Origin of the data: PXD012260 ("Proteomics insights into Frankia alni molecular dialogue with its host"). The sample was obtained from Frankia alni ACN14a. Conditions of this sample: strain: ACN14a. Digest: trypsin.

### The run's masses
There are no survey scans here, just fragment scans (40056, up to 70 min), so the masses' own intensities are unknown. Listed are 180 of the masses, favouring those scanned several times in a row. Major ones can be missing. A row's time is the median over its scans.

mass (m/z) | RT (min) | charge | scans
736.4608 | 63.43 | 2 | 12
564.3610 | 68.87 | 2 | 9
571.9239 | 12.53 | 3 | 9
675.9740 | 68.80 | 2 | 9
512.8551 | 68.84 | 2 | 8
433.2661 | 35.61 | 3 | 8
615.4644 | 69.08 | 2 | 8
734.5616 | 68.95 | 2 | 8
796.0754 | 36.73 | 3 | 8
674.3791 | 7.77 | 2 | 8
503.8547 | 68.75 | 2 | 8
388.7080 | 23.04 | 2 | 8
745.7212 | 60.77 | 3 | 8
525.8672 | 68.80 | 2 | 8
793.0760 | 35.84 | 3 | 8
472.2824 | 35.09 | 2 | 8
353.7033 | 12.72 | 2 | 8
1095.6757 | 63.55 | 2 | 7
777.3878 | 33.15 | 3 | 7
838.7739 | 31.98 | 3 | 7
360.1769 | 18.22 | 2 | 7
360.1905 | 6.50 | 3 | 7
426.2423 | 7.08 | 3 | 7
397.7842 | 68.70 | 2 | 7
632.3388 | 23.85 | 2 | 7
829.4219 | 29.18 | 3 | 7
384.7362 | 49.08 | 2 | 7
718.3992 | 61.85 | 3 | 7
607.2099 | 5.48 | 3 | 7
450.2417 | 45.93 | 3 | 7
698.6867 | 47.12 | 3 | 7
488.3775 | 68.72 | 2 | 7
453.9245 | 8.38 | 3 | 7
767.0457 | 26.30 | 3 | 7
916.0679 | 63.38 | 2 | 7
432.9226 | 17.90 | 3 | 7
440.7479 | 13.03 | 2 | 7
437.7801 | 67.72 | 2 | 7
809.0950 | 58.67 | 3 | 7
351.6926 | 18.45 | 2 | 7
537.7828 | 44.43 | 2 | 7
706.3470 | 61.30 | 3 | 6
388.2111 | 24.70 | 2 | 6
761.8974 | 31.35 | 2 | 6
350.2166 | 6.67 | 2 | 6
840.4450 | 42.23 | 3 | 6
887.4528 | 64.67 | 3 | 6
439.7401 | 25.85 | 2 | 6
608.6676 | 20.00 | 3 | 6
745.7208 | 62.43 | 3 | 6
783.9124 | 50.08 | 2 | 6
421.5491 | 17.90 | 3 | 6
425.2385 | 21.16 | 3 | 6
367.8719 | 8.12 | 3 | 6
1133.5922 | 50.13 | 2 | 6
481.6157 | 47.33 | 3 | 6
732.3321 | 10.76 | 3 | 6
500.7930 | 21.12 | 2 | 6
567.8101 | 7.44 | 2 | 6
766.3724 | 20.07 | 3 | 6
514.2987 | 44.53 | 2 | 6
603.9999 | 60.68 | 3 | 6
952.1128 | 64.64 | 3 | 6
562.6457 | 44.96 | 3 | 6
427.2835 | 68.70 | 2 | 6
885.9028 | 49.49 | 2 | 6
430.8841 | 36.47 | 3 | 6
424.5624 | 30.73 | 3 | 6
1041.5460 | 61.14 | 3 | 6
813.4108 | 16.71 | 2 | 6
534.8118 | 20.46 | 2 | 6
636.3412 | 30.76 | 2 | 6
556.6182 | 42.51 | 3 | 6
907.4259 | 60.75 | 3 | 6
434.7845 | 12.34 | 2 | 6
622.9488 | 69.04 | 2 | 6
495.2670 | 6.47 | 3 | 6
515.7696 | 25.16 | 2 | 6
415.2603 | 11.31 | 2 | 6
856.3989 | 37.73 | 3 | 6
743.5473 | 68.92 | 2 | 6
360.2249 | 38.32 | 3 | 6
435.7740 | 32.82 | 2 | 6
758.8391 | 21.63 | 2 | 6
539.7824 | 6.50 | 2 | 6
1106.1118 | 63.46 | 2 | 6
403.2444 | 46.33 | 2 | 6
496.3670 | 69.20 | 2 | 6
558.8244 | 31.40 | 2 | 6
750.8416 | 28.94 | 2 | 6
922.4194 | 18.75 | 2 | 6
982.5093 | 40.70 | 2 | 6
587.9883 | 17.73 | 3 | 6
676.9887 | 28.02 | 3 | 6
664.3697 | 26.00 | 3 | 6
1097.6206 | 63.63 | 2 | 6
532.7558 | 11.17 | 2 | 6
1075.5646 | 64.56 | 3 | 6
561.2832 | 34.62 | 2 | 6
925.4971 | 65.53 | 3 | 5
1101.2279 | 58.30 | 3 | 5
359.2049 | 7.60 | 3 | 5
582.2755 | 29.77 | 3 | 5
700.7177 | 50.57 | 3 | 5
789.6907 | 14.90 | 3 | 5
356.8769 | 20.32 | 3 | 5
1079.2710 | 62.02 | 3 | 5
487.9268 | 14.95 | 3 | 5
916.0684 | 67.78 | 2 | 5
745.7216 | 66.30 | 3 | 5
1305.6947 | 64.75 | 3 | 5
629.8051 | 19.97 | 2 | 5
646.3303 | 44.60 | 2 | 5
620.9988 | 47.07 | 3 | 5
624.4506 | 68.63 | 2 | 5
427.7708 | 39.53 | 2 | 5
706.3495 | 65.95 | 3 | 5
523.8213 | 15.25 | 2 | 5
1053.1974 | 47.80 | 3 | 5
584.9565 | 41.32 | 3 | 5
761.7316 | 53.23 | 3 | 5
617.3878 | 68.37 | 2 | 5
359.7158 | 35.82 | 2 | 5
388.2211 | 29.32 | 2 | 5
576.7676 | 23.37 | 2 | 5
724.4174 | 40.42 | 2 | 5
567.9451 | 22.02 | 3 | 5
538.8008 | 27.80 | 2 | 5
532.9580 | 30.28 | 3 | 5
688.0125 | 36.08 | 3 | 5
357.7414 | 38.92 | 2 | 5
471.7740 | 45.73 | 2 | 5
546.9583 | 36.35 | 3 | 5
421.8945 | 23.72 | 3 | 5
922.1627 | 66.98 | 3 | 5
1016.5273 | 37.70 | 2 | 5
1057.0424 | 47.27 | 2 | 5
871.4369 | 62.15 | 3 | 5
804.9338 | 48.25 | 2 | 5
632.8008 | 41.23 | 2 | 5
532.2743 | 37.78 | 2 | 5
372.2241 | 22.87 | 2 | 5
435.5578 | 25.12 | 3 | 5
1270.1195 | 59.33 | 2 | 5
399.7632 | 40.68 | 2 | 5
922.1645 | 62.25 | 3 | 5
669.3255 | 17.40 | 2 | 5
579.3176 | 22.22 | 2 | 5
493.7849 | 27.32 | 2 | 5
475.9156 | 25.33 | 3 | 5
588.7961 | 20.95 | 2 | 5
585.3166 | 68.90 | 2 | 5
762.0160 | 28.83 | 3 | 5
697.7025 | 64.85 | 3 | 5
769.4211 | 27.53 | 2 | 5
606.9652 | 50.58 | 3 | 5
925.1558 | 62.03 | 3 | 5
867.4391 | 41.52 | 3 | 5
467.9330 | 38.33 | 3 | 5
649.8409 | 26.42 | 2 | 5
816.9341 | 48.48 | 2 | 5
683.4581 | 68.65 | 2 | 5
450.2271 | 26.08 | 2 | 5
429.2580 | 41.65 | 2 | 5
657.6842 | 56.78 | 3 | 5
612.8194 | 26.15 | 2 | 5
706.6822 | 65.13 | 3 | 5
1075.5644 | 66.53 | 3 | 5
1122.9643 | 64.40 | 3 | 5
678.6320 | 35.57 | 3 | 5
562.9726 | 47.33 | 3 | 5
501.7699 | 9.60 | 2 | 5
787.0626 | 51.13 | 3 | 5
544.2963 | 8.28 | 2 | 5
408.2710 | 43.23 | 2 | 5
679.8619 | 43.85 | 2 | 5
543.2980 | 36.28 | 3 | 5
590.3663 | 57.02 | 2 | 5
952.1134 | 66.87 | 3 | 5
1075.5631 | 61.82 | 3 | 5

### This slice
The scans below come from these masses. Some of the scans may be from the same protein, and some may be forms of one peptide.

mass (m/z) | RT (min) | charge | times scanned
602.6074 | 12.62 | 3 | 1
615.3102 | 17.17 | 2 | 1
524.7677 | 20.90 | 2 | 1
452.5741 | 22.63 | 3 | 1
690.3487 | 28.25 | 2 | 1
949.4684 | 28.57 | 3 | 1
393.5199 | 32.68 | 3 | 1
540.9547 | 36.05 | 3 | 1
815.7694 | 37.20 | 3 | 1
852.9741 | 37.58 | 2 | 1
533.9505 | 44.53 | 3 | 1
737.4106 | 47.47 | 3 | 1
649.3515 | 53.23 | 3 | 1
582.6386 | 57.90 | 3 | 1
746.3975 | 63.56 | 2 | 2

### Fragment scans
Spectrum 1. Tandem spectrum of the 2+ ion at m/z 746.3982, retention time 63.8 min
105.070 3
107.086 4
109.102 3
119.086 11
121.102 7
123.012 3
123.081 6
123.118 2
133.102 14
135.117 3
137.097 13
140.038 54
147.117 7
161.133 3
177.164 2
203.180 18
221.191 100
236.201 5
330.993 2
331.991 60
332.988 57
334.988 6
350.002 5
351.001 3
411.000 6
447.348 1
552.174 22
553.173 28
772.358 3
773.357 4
Fragment matches: none
Candidate: no peptide assigned

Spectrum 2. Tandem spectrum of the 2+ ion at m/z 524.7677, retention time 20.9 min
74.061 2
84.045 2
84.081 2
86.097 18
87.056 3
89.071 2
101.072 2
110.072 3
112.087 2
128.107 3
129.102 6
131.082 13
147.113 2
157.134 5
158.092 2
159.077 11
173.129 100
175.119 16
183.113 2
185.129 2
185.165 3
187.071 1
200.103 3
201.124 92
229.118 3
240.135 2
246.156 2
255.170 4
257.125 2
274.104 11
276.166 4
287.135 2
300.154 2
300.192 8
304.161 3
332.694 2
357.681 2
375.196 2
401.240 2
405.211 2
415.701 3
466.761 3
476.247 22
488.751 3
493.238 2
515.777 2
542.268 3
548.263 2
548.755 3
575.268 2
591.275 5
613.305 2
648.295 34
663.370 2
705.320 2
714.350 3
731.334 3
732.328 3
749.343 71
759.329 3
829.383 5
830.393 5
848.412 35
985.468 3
Fragment matches: a2 = 173.129, b2 = 201.124, y7 = 749.343, y8 = 848.412, y6 = 648.295, y4 = 476.247, Imm-L/I = 86.097, y1 = 175.119, internal TG-CO = 131.082, internal TGD = 274.104, internal TG = 159.077, b3 = 300.192, y5 = 591.275, y8-H2O = 830.393, y8-H2O^2 = 415.701, y2 = 304.161, y7-H2O = 731.334, b4 = 401.240, Imm-E-H2O = 84.045, y1-NH3 = 158.092, y3 = 375.196, b2-H2O = 183.113, Imm-R-NH3 = 112.087, Imm-T = 74.061, y2-NH3 = 287.135
Candidate: SLVTGDTAER [0.99]
From: DUF8083 domain-containing protein (FRAAL0133, Q0RUC8)

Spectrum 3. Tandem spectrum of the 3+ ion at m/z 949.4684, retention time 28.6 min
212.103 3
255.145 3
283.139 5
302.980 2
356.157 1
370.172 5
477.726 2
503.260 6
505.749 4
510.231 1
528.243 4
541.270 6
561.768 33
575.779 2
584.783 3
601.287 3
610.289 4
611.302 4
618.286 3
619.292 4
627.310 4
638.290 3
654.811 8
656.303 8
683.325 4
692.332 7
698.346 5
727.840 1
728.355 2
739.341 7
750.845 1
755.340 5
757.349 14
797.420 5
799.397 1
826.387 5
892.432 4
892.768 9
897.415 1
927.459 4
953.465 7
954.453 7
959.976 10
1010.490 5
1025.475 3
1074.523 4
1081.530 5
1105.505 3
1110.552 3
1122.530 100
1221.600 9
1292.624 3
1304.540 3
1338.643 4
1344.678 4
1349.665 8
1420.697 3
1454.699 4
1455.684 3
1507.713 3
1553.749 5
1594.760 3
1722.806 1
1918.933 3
Fragment matches: y11 = 1122.530, y11^2 = 561.768, y21^2 = 959.976, y12 = 1221.600, y31^3+i = 892.768, y14 = 1349.665, y9 = 954.453, y4 = 503.260, internal PGGA = 283.139, y7 = 826.387, b9 = 698.346, internal PGGAS = 370.172, y6 = 755.340, y22^2 = 1010.490, b20 = 1553.749, b17 = 1338.643, b8 = 627.310, y12^2 = 611.302, y24^2 = 1074.523, y5+i = 619.292, y31^3 = 892.432, b12 = 927.459, y10 = 1025.475, y15 = 1420.697, y13 = 1292.624, y21 = 1918.933, internal PGG = 212.103, y17 = 1594.760, y11-NH3 = 1105.505, y5 = 618.286, y16 = 1507.713, y9^2 = 477.726, y8 = 897.415, y19 = 1722.806
Candidate: AVPGGASSAGATPVGASSAGAVPAGAAHDQAER via the M+1 peak [0.99]
From: ABC transporter (FRAAL4153, Q0RI76)

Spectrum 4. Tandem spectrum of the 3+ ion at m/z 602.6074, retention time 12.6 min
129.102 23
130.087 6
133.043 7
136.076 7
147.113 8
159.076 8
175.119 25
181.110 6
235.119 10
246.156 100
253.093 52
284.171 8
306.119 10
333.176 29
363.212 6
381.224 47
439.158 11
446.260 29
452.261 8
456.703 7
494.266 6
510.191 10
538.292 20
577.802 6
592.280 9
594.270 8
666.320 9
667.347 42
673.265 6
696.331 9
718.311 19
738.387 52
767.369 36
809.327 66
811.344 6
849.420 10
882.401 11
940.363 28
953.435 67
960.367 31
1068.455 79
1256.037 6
Fragment matches: none
Candidate: unidentified
Some peaks fit a peptide that may have been co-isolated: HDADAYTADAR (2+), giving y1 = 175.119, y2 = 246.156, b2 = 253.093, b4 = 439.158, b5 = 510.191, y6 = 696.331, y7 = 767.369, y8 = 882.401, y9 = 953.435, b9 = 960.367, y10 = 1068.455

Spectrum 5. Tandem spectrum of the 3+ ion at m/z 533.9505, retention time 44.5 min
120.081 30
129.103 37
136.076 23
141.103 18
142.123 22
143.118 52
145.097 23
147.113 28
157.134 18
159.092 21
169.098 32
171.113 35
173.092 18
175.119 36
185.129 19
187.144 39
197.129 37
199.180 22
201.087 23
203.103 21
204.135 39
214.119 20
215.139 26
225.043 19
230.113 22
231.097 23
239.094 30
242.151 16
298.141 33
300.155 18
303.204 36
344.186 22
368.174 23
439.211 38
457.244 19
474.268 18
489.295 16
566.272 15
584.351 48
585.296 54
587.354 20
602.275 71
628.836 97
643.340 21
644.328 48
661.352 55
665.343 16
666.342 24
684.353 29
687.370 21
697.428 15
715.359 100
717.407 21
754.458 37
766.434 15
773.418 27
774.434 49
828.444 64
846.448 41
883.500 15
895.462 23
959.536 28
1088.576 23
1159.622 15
Fragment matches: y10^2 = 628.836, y6-H2O = 828.444, y6 = 846.448, a2 = 187.144, y1-H2O = 129.103, b2-H2O = 197.129, internal EPA = 298.141, y11-H2O^2 = 684.353, y7 = 959.536, y1 = 147.113, b2 = 215.139, y8 = 1088.576, b3 = 344.186, y5 = 717.407, Imm-W = 159.092, y3 = 489.295, y9 = 1159.622
Candidate: ITEPAEIELDRWK [0.99]
From: DUF8083 domain-containing protein (FRAAL0133, Q0RUC8)
Probably co-isolated: MVHAYILIQTEVGK (3+), giving y2 = 204.135, y3 = 303.204, b3 = 368.174, b4 = 439.211, b5 = 602.275, y6 = 661.352, b6 = 715.359, y7 = 774.434

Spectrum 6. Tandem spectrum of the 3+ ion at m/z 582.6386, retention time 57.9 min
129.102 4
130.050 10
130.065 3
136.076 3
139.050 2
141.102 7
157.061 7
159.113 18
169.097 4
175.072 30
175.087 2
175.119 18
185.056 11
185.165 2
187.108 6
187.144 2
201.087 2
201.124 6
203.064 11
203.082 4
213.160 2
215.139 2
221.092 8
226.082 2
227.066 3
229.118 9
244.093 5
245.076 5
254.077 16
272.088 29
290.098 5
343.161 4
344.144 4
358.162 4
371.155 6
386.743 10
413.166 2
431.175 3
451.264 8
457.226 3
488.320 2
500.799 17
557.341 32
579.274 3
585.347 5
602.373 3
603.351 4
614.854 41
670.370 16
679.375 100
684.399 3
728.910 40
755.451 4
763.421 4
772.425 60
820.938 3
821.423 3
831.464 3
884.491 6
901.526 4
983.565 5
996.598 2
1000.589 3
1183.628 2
Fragment matches: y12^2 = 679.375, y14^2 = 772.425, y11^2 = 614.854, y13^2 = 728.910, y10^2 = 557.341, a2 = 175.072, b3-H2O = 272.088, y1 = 175.119, internal SV-CO = 159.113, y9^2 = 500.799, y12-H2O^2 = 670.370, b2-H2O = 185.056, b2 = 203.064, y7^2 = 386.743, internal VE = 229.118, y8^2 = 451.264, internal SV = 187.108, y8-NH3 = 884.491, internal VE-CO = 201.124, b4-H2O = 371.155, b3 = 290.098, internal ED = 245.076, y5-NH3 = 585.347, y9-NH3 = 983.565, y14-H2O^2 = 763.421, internal EDI = 358.162, y7-NH3 = 755.451, internal SV-H2O = 169.097, y8 = 901.526, internal VED = 344.144, y5 = 602.373, internal VEDI = 457.226, internal SVED = 431.175, internal ED-H2O = 227.066, y9 = 1000.589, internal IV-CO = 185.165, internal EA = 201.087, internal IV = 213.160
Candidate: DSSVEDIVEAVSALRR [0.99]
From: DUF8083 domain-containing protein (FRAAL0133, Q0RUC8)

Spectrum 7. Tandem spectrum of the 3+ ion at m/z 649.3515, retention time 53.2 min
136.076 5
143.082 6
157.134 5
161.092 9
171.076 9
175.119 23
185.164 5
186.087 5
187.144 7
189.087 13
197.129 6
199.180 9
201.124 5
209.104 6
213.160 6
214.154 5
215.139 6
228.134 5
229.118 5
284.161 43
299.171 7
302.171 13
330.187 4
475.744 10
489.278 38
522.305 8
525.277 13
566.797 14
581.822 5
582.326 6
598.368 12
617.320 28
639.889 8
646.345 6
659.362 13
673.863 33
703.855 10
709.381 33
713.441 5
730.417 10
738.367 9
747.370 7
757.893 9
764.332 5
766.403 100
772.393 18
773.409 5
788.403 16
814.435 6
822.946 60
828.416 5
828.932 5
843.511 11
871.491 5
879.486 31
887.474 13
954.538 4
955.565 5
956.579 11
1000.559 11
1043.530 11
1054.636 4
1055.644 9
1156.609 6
Fragment matches: y15^2 = 766.403, y16^2 = 822.946, b3-H2O = 284.161, y5 = 489.278, y13^2 = 673.863, y14^2 = 709.381, y17^2 = 879.486, y12^2 = 617.320, y1 = 175.119, y8 = 772.393, y11^2 = 566.797, b2 = 189.087, b3 = 302.171, a2 = 161.092, y15-NH3^2 = 757.893, b2-H2O = 171.076, internal TL-CO = 187.144, internal LNA = 299.171, y16-NH3^2 = 814.435, internal TL-H2O = 197.129, b6-H2O = 582.326, internal TL = 215.139, b9 = 871.491, b17-NH3^2 = 828.416, internal LN = 228.134, internal NA = 186.087
Candidate: STLLNALTGFRPADSGAVR [0.99]
From: ABC transporter (FRAAL4153, Q0RI76)

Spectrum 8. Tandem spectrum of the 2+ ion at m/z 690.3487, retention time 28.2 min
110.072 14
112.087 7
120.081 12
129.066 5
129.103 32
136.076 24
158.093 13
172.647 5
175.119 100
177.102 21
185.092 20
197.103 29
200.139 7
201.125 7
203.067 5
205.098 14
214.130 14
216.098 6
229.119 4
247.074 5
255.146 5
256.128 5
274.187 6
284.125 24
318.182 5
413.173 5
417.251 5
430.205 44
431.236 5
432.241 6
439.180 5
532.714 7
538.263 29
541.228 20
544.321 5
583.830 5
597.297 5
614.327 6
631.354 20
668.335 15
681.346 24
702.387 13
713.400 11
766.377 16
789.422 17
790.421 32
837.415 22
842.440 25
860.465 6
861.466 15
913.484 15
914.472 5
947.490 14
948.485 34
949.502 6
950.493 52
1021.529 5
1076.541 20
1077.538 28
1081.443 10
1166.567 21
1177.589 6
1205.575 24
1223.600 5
Fragment matches: y1 = 175.119, y8 = 950.493, b4 = 430.205, b2-NH3 = 197.103, y4 = 538.263, b8 = 842.440, b11 = 1205.575, Imm-Y = 136.076, p-H2O^2 = 681.346, y7 = 837.415, y10 = 1166.567, b10 = 1076.541, y6 = 766.377, b9 = 913.484, b2 = 214.130, y1-NH3 = 158.093, b7 = 713.400, Imm-R-NH3 = 112.087, internal DL-CO = 201.125, a11 = 1177.589, b6 = 614.327, b4-NH3 = 413.173, b6-NH3 = 597.297, internal DL = 229.119
Candidate: GRTDLAVEAYER [0.99]
From: DUF8083 domain-containing protein (FRAAL0133, Q0RUC8)
Probably co-isolated: DSVESASASIGQAR (2+), giving b2 = 203.067, y4 = 431.236, y5 = 544.321, y6 = 631.354, y7 = 702.387, y8 = 789.422, y9 = 860.465, y10 = 947.490

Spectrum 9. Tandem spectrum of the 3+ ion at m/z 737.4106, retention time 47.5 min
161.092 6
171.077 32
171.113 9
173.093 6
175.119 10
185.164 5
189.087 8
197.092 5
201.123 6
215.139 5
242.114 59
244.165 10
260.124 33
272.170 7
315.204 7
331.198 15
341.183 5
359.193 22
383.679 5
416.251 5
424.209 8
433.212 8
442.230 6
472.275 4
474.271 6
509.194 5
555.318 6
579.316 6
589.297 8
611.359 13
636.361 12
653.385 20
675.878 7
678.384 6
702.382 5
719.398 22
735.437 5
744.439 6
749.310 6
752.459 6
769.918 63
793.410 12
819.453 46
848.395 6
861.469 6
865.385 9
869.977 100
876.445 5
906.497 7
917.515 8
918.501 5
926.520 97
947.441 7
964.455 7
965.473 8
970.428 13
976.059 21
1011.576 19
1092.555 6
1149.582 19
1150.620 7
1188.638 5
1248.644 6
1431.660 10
Fragment matches: y17^2 = 869.977, y18^2 = 926.520, y15^2 = 769.918, b3-H2O = 242.114, y16^2 = 819.453, b3 = 260.124, b2-H2O = 171.077, y14^2 = 719.398, b4 = 359.193, y19^2 = 976.059, y6 = 653.385, y20^2 = 1011.576, a4 = 331.198, y12^2 = 611.359, y6-NH3 = 636.361, y1 = 175.119, internal AV = 171.113, b2 = 189.087, y18-H2O^2 = 917.515, y13^2 = 675.878, y2 = 272.170, internal TV = 201.123, y7 = 752.459, a2 = 161.092, b6-H2O = 555.318, internal TA = 173.093, y17-NH3^2 = 861.469, b4-H2O = 341.183, internal LT = 215.139, b5 = 472.275
Candidate: STAVLTVTSEAGEVIVPAGRPR [0.99]
From: ABC transporter (FRAAL4153, Q0RI76)
Probably co-isolated: QEGNHTVVVVGGEIDVYTAPK (3+), giving y2 = 244.165, y3 = 315.204, y4 = 416.251, y5 = 579.316, y6 = 678.384, y7 = 793.410, y8 = 906.497, y10 = 1092.555, y11 = 1149.582, y12 = 1248.644

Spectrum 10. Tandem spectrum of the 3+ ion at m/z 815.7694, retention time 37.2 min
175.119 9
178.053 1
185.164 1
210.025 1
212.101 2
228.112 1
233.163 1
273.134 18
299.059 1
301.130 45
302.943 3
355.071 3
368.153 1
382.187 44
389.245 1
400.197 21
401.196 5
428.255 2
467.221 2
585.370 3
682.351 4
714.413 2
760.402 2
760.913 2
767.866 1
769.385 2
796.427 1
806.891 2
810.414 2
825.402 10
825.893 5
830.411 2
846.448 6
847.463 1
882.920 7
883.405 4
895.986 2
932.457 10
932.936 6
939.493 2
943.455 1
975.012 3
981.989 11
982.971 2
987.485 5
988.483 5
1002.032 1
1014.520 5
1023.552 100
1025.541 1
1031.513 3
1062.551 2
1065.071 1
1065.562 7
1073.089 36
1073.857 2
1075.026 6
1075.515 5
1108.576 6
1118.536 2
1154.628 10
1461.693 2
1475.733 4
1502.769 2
Fragment matches: y20^2 = 1023.552, b2 = 301.130, b3-H2O = 382.187, y21^2 = 1073.089, b3 = 400.197, a2 = 273.134, y22^2 = 1154.628, y1 = 175.119, y16^2 = 846.448, y19^2 = 975.012, y5 = 585.370, y18^2 = 939.493, y17^2 = 895.986, y14^2 = 760.402, y14-NH3 = 1502.769, y6 = 714.413
Candidate: HYVPASVTAPSARPAPEELPSIR [0.99]
From: ABC transporter (FRAAL4153, Q0RI76)

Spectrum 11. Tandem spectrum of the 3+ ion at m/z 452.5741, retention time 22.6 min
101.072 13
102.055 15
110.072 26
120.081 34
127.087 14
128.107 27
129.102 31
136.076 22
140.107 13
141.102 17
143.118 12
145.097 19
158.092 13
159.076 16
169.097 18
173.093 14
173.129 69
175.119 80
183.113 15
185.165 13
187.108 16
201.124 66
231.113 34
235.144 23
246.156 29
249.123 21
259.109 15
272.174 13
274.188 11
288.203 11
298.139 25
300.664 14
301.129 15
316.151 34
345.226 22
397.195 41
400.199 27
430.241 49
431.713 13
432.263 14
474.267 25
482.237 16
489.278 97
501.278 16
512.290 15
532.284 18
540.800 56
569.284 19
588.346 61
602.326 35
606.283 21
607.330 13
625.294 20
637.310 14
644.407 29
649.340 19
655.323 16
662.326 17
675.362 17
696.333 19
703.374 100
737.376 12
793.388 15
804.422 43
Against scan 10, the neutral mass is about 1089.59 Da lighter. Recurring here: scan 10's b2, b3 and y1.
Fragment matches: y1 = 175.119, y4 = 430.241, y6 = 602.326, y2 = 246.156, b3 = 400.199, Imm-H = 110.072, Imm-Y = 136.076, y5 = 501.278, b6 = 655.323, b2 = 301.129, b6-H2O = 637.310, y1-NH3 = 158.092
Candidate: HYVPASVTAPSAR [0.99]
From: ABC transporter (FRAAL4153, Q0RI76)

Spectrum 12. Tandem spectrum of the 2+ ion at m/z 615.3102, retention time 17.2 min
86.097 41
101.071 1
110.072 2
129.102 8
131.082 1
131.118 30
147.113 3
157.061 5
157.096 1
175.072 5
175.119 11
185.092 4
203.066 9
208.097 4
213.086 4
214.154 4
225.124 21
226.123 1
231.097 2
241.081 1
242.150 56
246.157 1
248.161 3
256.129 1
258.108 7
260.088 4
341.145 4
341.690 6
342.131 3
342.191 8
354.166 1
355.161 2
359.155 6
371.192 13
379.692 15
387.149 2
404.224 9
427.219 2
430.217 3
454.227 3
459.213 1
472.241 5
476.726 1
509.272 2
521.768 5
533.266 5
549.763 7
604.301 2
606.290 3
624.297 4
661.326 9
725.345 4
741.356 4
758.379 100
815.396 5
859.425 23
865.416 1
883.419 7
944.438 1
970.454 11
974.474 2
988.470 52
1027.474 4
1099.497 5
Fragment matches: y8 = 758.379, b2 = 242.150, y10 = 988.470, Imm-L/I = 86.097, y9 = 859.425, b2-NH3 = 225.124, y8^2 = 379.692, b3 = 371.192, y10-H2O = 970.454, y1 = 175.119, y7 = 661.326, y4 = 404.224, y11-H2O^2 = 549.763, internal QE = 258.108, internal QET = 359.155, y5 = 533.266, b4 = 472.241, y11-NH3 = 1099.497, internal ET-H2O = 213.086, a2 = 214.154, y8-NH3 = 741.356, internal QET-H2O = 341.145, y9^2 = 430.217, b4-H2O = 454.227, y6 = 604.301, internal PGAE = 355.161, internal ET = 231.097, b3-NH3 = 354.166, Imm-Q = 101.071, y2 = 246.157, internal TPG = 256.129
Candidate: LQETPGAESAAR [0.99]
From: ABC transporter (FRAAL4153, Q0RI76)
Probably co-isolated: SDGSGTTDNFTK (2+), giving y1 = 147.113, b2 = 203.066, y2 = 248.161, b3 = 260.088, y4 = 509.272, y5 = 624.297, y6 = 725.345, y8 = 883.419, y10 = 1027.474

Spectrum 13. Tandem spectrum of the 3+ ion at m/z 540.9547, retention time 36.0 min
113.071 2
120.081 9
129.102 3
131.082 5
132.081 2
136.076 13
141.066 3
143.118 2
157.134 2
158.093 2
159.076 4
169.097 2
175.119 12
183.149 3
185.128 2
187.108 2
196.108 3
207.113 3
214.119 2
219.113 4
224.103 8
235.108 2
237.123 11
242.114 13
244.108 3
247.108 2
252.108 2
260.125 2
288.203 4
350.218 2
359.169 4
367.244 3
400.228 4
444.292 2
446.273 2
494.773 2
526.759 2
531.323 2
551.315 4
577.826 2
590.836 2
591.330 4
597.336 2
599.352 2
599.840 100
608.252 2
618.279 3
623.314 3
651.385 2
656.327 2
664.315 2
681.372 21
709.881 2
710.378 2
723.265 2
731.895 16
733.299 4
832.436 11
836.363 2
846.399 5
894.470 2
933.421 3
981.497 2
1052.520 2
Fragment matches: y11^2 = 599.840, y12^2 = 681.372, y13^2 = 731.895, Imm-Y = 136.076, b3-H2O = 242.114, y1 = 175.119, y8 = 832.436, a2 = 131.082, b2 = 159.076, y11-NH3^2 = 591.330, y10^2 = 551.315, internal PLR = 367.244, b2-H2O = 141.066, y1-NH3 = 158.093, y9^2 = 494.773, y4 = 446.273, b3 = 260.125, y11-H2O^2 = 590.836
Candidate: GTTYPLRPGTMTIGR [0.99]
From: ABC transporter (FRAAL4153, Q0RI76)

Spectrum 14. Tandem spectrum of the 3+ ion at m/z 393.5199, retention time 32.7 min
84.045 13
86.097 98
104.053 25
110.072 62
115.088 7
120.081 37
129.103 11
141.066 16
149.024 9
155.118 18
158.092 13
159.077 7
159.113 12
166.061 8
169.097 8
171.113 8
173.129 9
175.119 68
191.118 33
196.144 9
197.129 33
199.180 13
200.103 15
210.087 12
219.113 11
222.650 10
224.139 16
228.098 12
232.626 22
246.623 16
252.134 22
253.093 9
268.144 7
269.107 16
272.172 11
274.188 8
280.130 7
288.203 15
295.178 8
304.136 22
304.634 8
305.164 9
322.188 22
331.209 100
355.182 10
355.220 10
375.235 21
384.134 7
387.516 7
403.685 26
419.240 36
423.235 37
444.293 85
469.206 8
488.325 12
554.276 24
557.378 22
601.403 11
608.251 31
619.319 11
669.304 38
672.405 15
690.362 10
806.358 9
Fragment matches: Imm-L/I = 86.097, y1 = 175.119, Imm-H = 110.072, y5 = 669.304, Imm-F = 120.081, y3 = 423.235, b5-NH3 = 608.251, y6^2 = 403.685, Imm-M = 104.053, y4 = 554.276, y2 = 322.188, b5-H2O^2 = 304.136, b4-H2O^2 = 246.623, b2-H2O = 224.139, internal MH = 269.107, Imm-Q-NH3 = 84.045, y1-NH3 = 158.092, b3-H2O = 355.182, internal HD = 253.093, y2-NH3 = 305.164, y6 = 806.358, y7^2 = 469.206, p-H2O^3 = 387.516, internal MHD = 384.134
Candidate: QLMHDMTFR [0.99]
From: ABC transporter (FRAAL4153, Q0RI76)

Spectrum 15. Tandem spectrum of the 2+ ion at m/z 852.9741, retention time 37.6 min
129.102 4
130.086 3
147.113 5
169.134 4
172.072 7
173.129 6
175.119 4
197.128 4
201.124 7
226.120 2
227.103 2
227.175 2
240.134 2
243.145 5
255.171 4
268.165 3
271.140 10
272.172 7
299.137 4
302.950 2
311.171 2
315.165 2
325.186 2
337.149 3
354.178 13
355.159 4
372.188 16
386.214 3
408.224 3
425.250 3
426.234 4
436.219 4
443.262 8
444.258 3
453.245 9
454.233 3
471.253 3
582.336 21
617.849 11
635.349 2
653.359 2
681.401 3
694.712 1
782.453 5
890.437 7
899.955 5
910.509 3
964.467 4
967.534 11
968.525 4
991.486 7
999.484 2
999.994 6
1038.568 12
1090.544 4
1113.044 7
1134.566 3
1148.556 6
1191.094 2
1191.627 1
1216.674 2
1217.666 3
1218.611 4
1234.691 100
Fragment matches: y12 = 1234.691, y5 = 582.336, b4 = 372.188, b4-H2O = 354.178, y10 = 1038.568, y12^2 = 617.849, y9 = 967.534, internal VNG = 271.140, b5-H2O = 453.245, a5 = 443.262, b2 = 201.124, y2 = 272.172, internal NG = 172.072, a2 = 173.129, y7 = 782.453, y1 = 175.119, internal VP-CO = 169.134, b4-NH3 = 355.159, internal QTVP = 426.234, internal VP = 197.128, b5 = 471.253, y6 = 681.401, y12-NH3 = 1217.666, internal PVA = 268.165, internal PVNP = 408.224, b5-NH3 = 454.233, y8 = 910.509, y3 = 386.214, b3 = 315.165, internal PVN = 311.171, y12-H2O = 1216.674, internal PVAG = 325.186
Candidate: TVNGVPVAGQTVPVNPR [0.99]
From: ABC transporter (FRAAL4153, Q0RI76)
Probably co-isolated: TPSSLQVTPYGEPTAR (2+), giving y4 = 444.258, y8 = 890.437, y9 = 991.486, y11 = 1218.611

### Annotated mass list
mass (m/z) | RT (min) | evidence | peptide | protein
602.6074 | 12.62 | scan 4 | unassigned | -
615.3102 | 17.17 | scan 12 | LQETPGAESAAR | ABC transporter (Q0RI76)
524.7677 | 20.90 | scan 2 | SLVTGDTAER | DUF8083 domain-containing protein (Q0RUC8)
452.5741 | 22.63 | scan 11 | HYVPASVTAPSAR | ABC transporter (Q0RI76)
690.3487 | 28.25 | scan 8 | GRTDLAVEAYER | DUF8083 domain-containing protein (Q0RUC8)
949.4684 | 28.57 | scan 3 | AVPGGASSAGATPVGASSAGAVPAGAAHDQAER via the M+1 peak | ABC transporter (Q0RI76)
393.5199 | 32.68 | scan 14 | QLMHDMTFR | ABC transporter (Q0RI76)
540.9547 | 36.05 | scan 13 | GTTYPLRPGTMTIGR | ABC transporter (Q0RI76)
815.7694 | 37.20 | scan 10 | HYVPASVTAPSARPAPEELPSIR | ABC transporter (Q0RI76)
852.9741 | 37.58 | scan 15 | TVNGVPVAGQTVPVNPR | ABC transporter (Q0RI76)
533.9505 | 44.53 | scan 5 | ITEPAEIELDRWK | DUF8083 domain-containing protein (Q0RUC8)
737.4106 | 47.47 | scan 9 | STAVLTVTSEAGEVIVPAGRPR | ABC transporter (Q0RI76)
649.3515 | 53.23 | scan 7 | STLLNALTGFRPADSGAVR | ABC transporter (Q0RI76)
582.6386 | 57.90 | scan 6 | DSSVEDIVEAVSALRR | DUF8083 domain-containing protein (Q0RUC8)
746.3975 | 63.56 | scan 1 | unassigned | -

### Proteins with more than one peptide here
- Scans 2, 5, 6 and 8: 4 peptides of DUF8083 domain-containing protein (FRAAL0133, Q0RUC8). These scans cover residues 130-142, 173-182 and 255-282 of its 297 residues.
- Scans 3, 7, 9, 10, 11, 12, 13, 14 and 15: 9 peptides of ABC transporter (FRAAL4153, Q0RI76). These scans cover residues 2-23, 221-253, 286-300, 394-402, 420-438, 617-628, 634-656 and 891-907 of its 960 residues.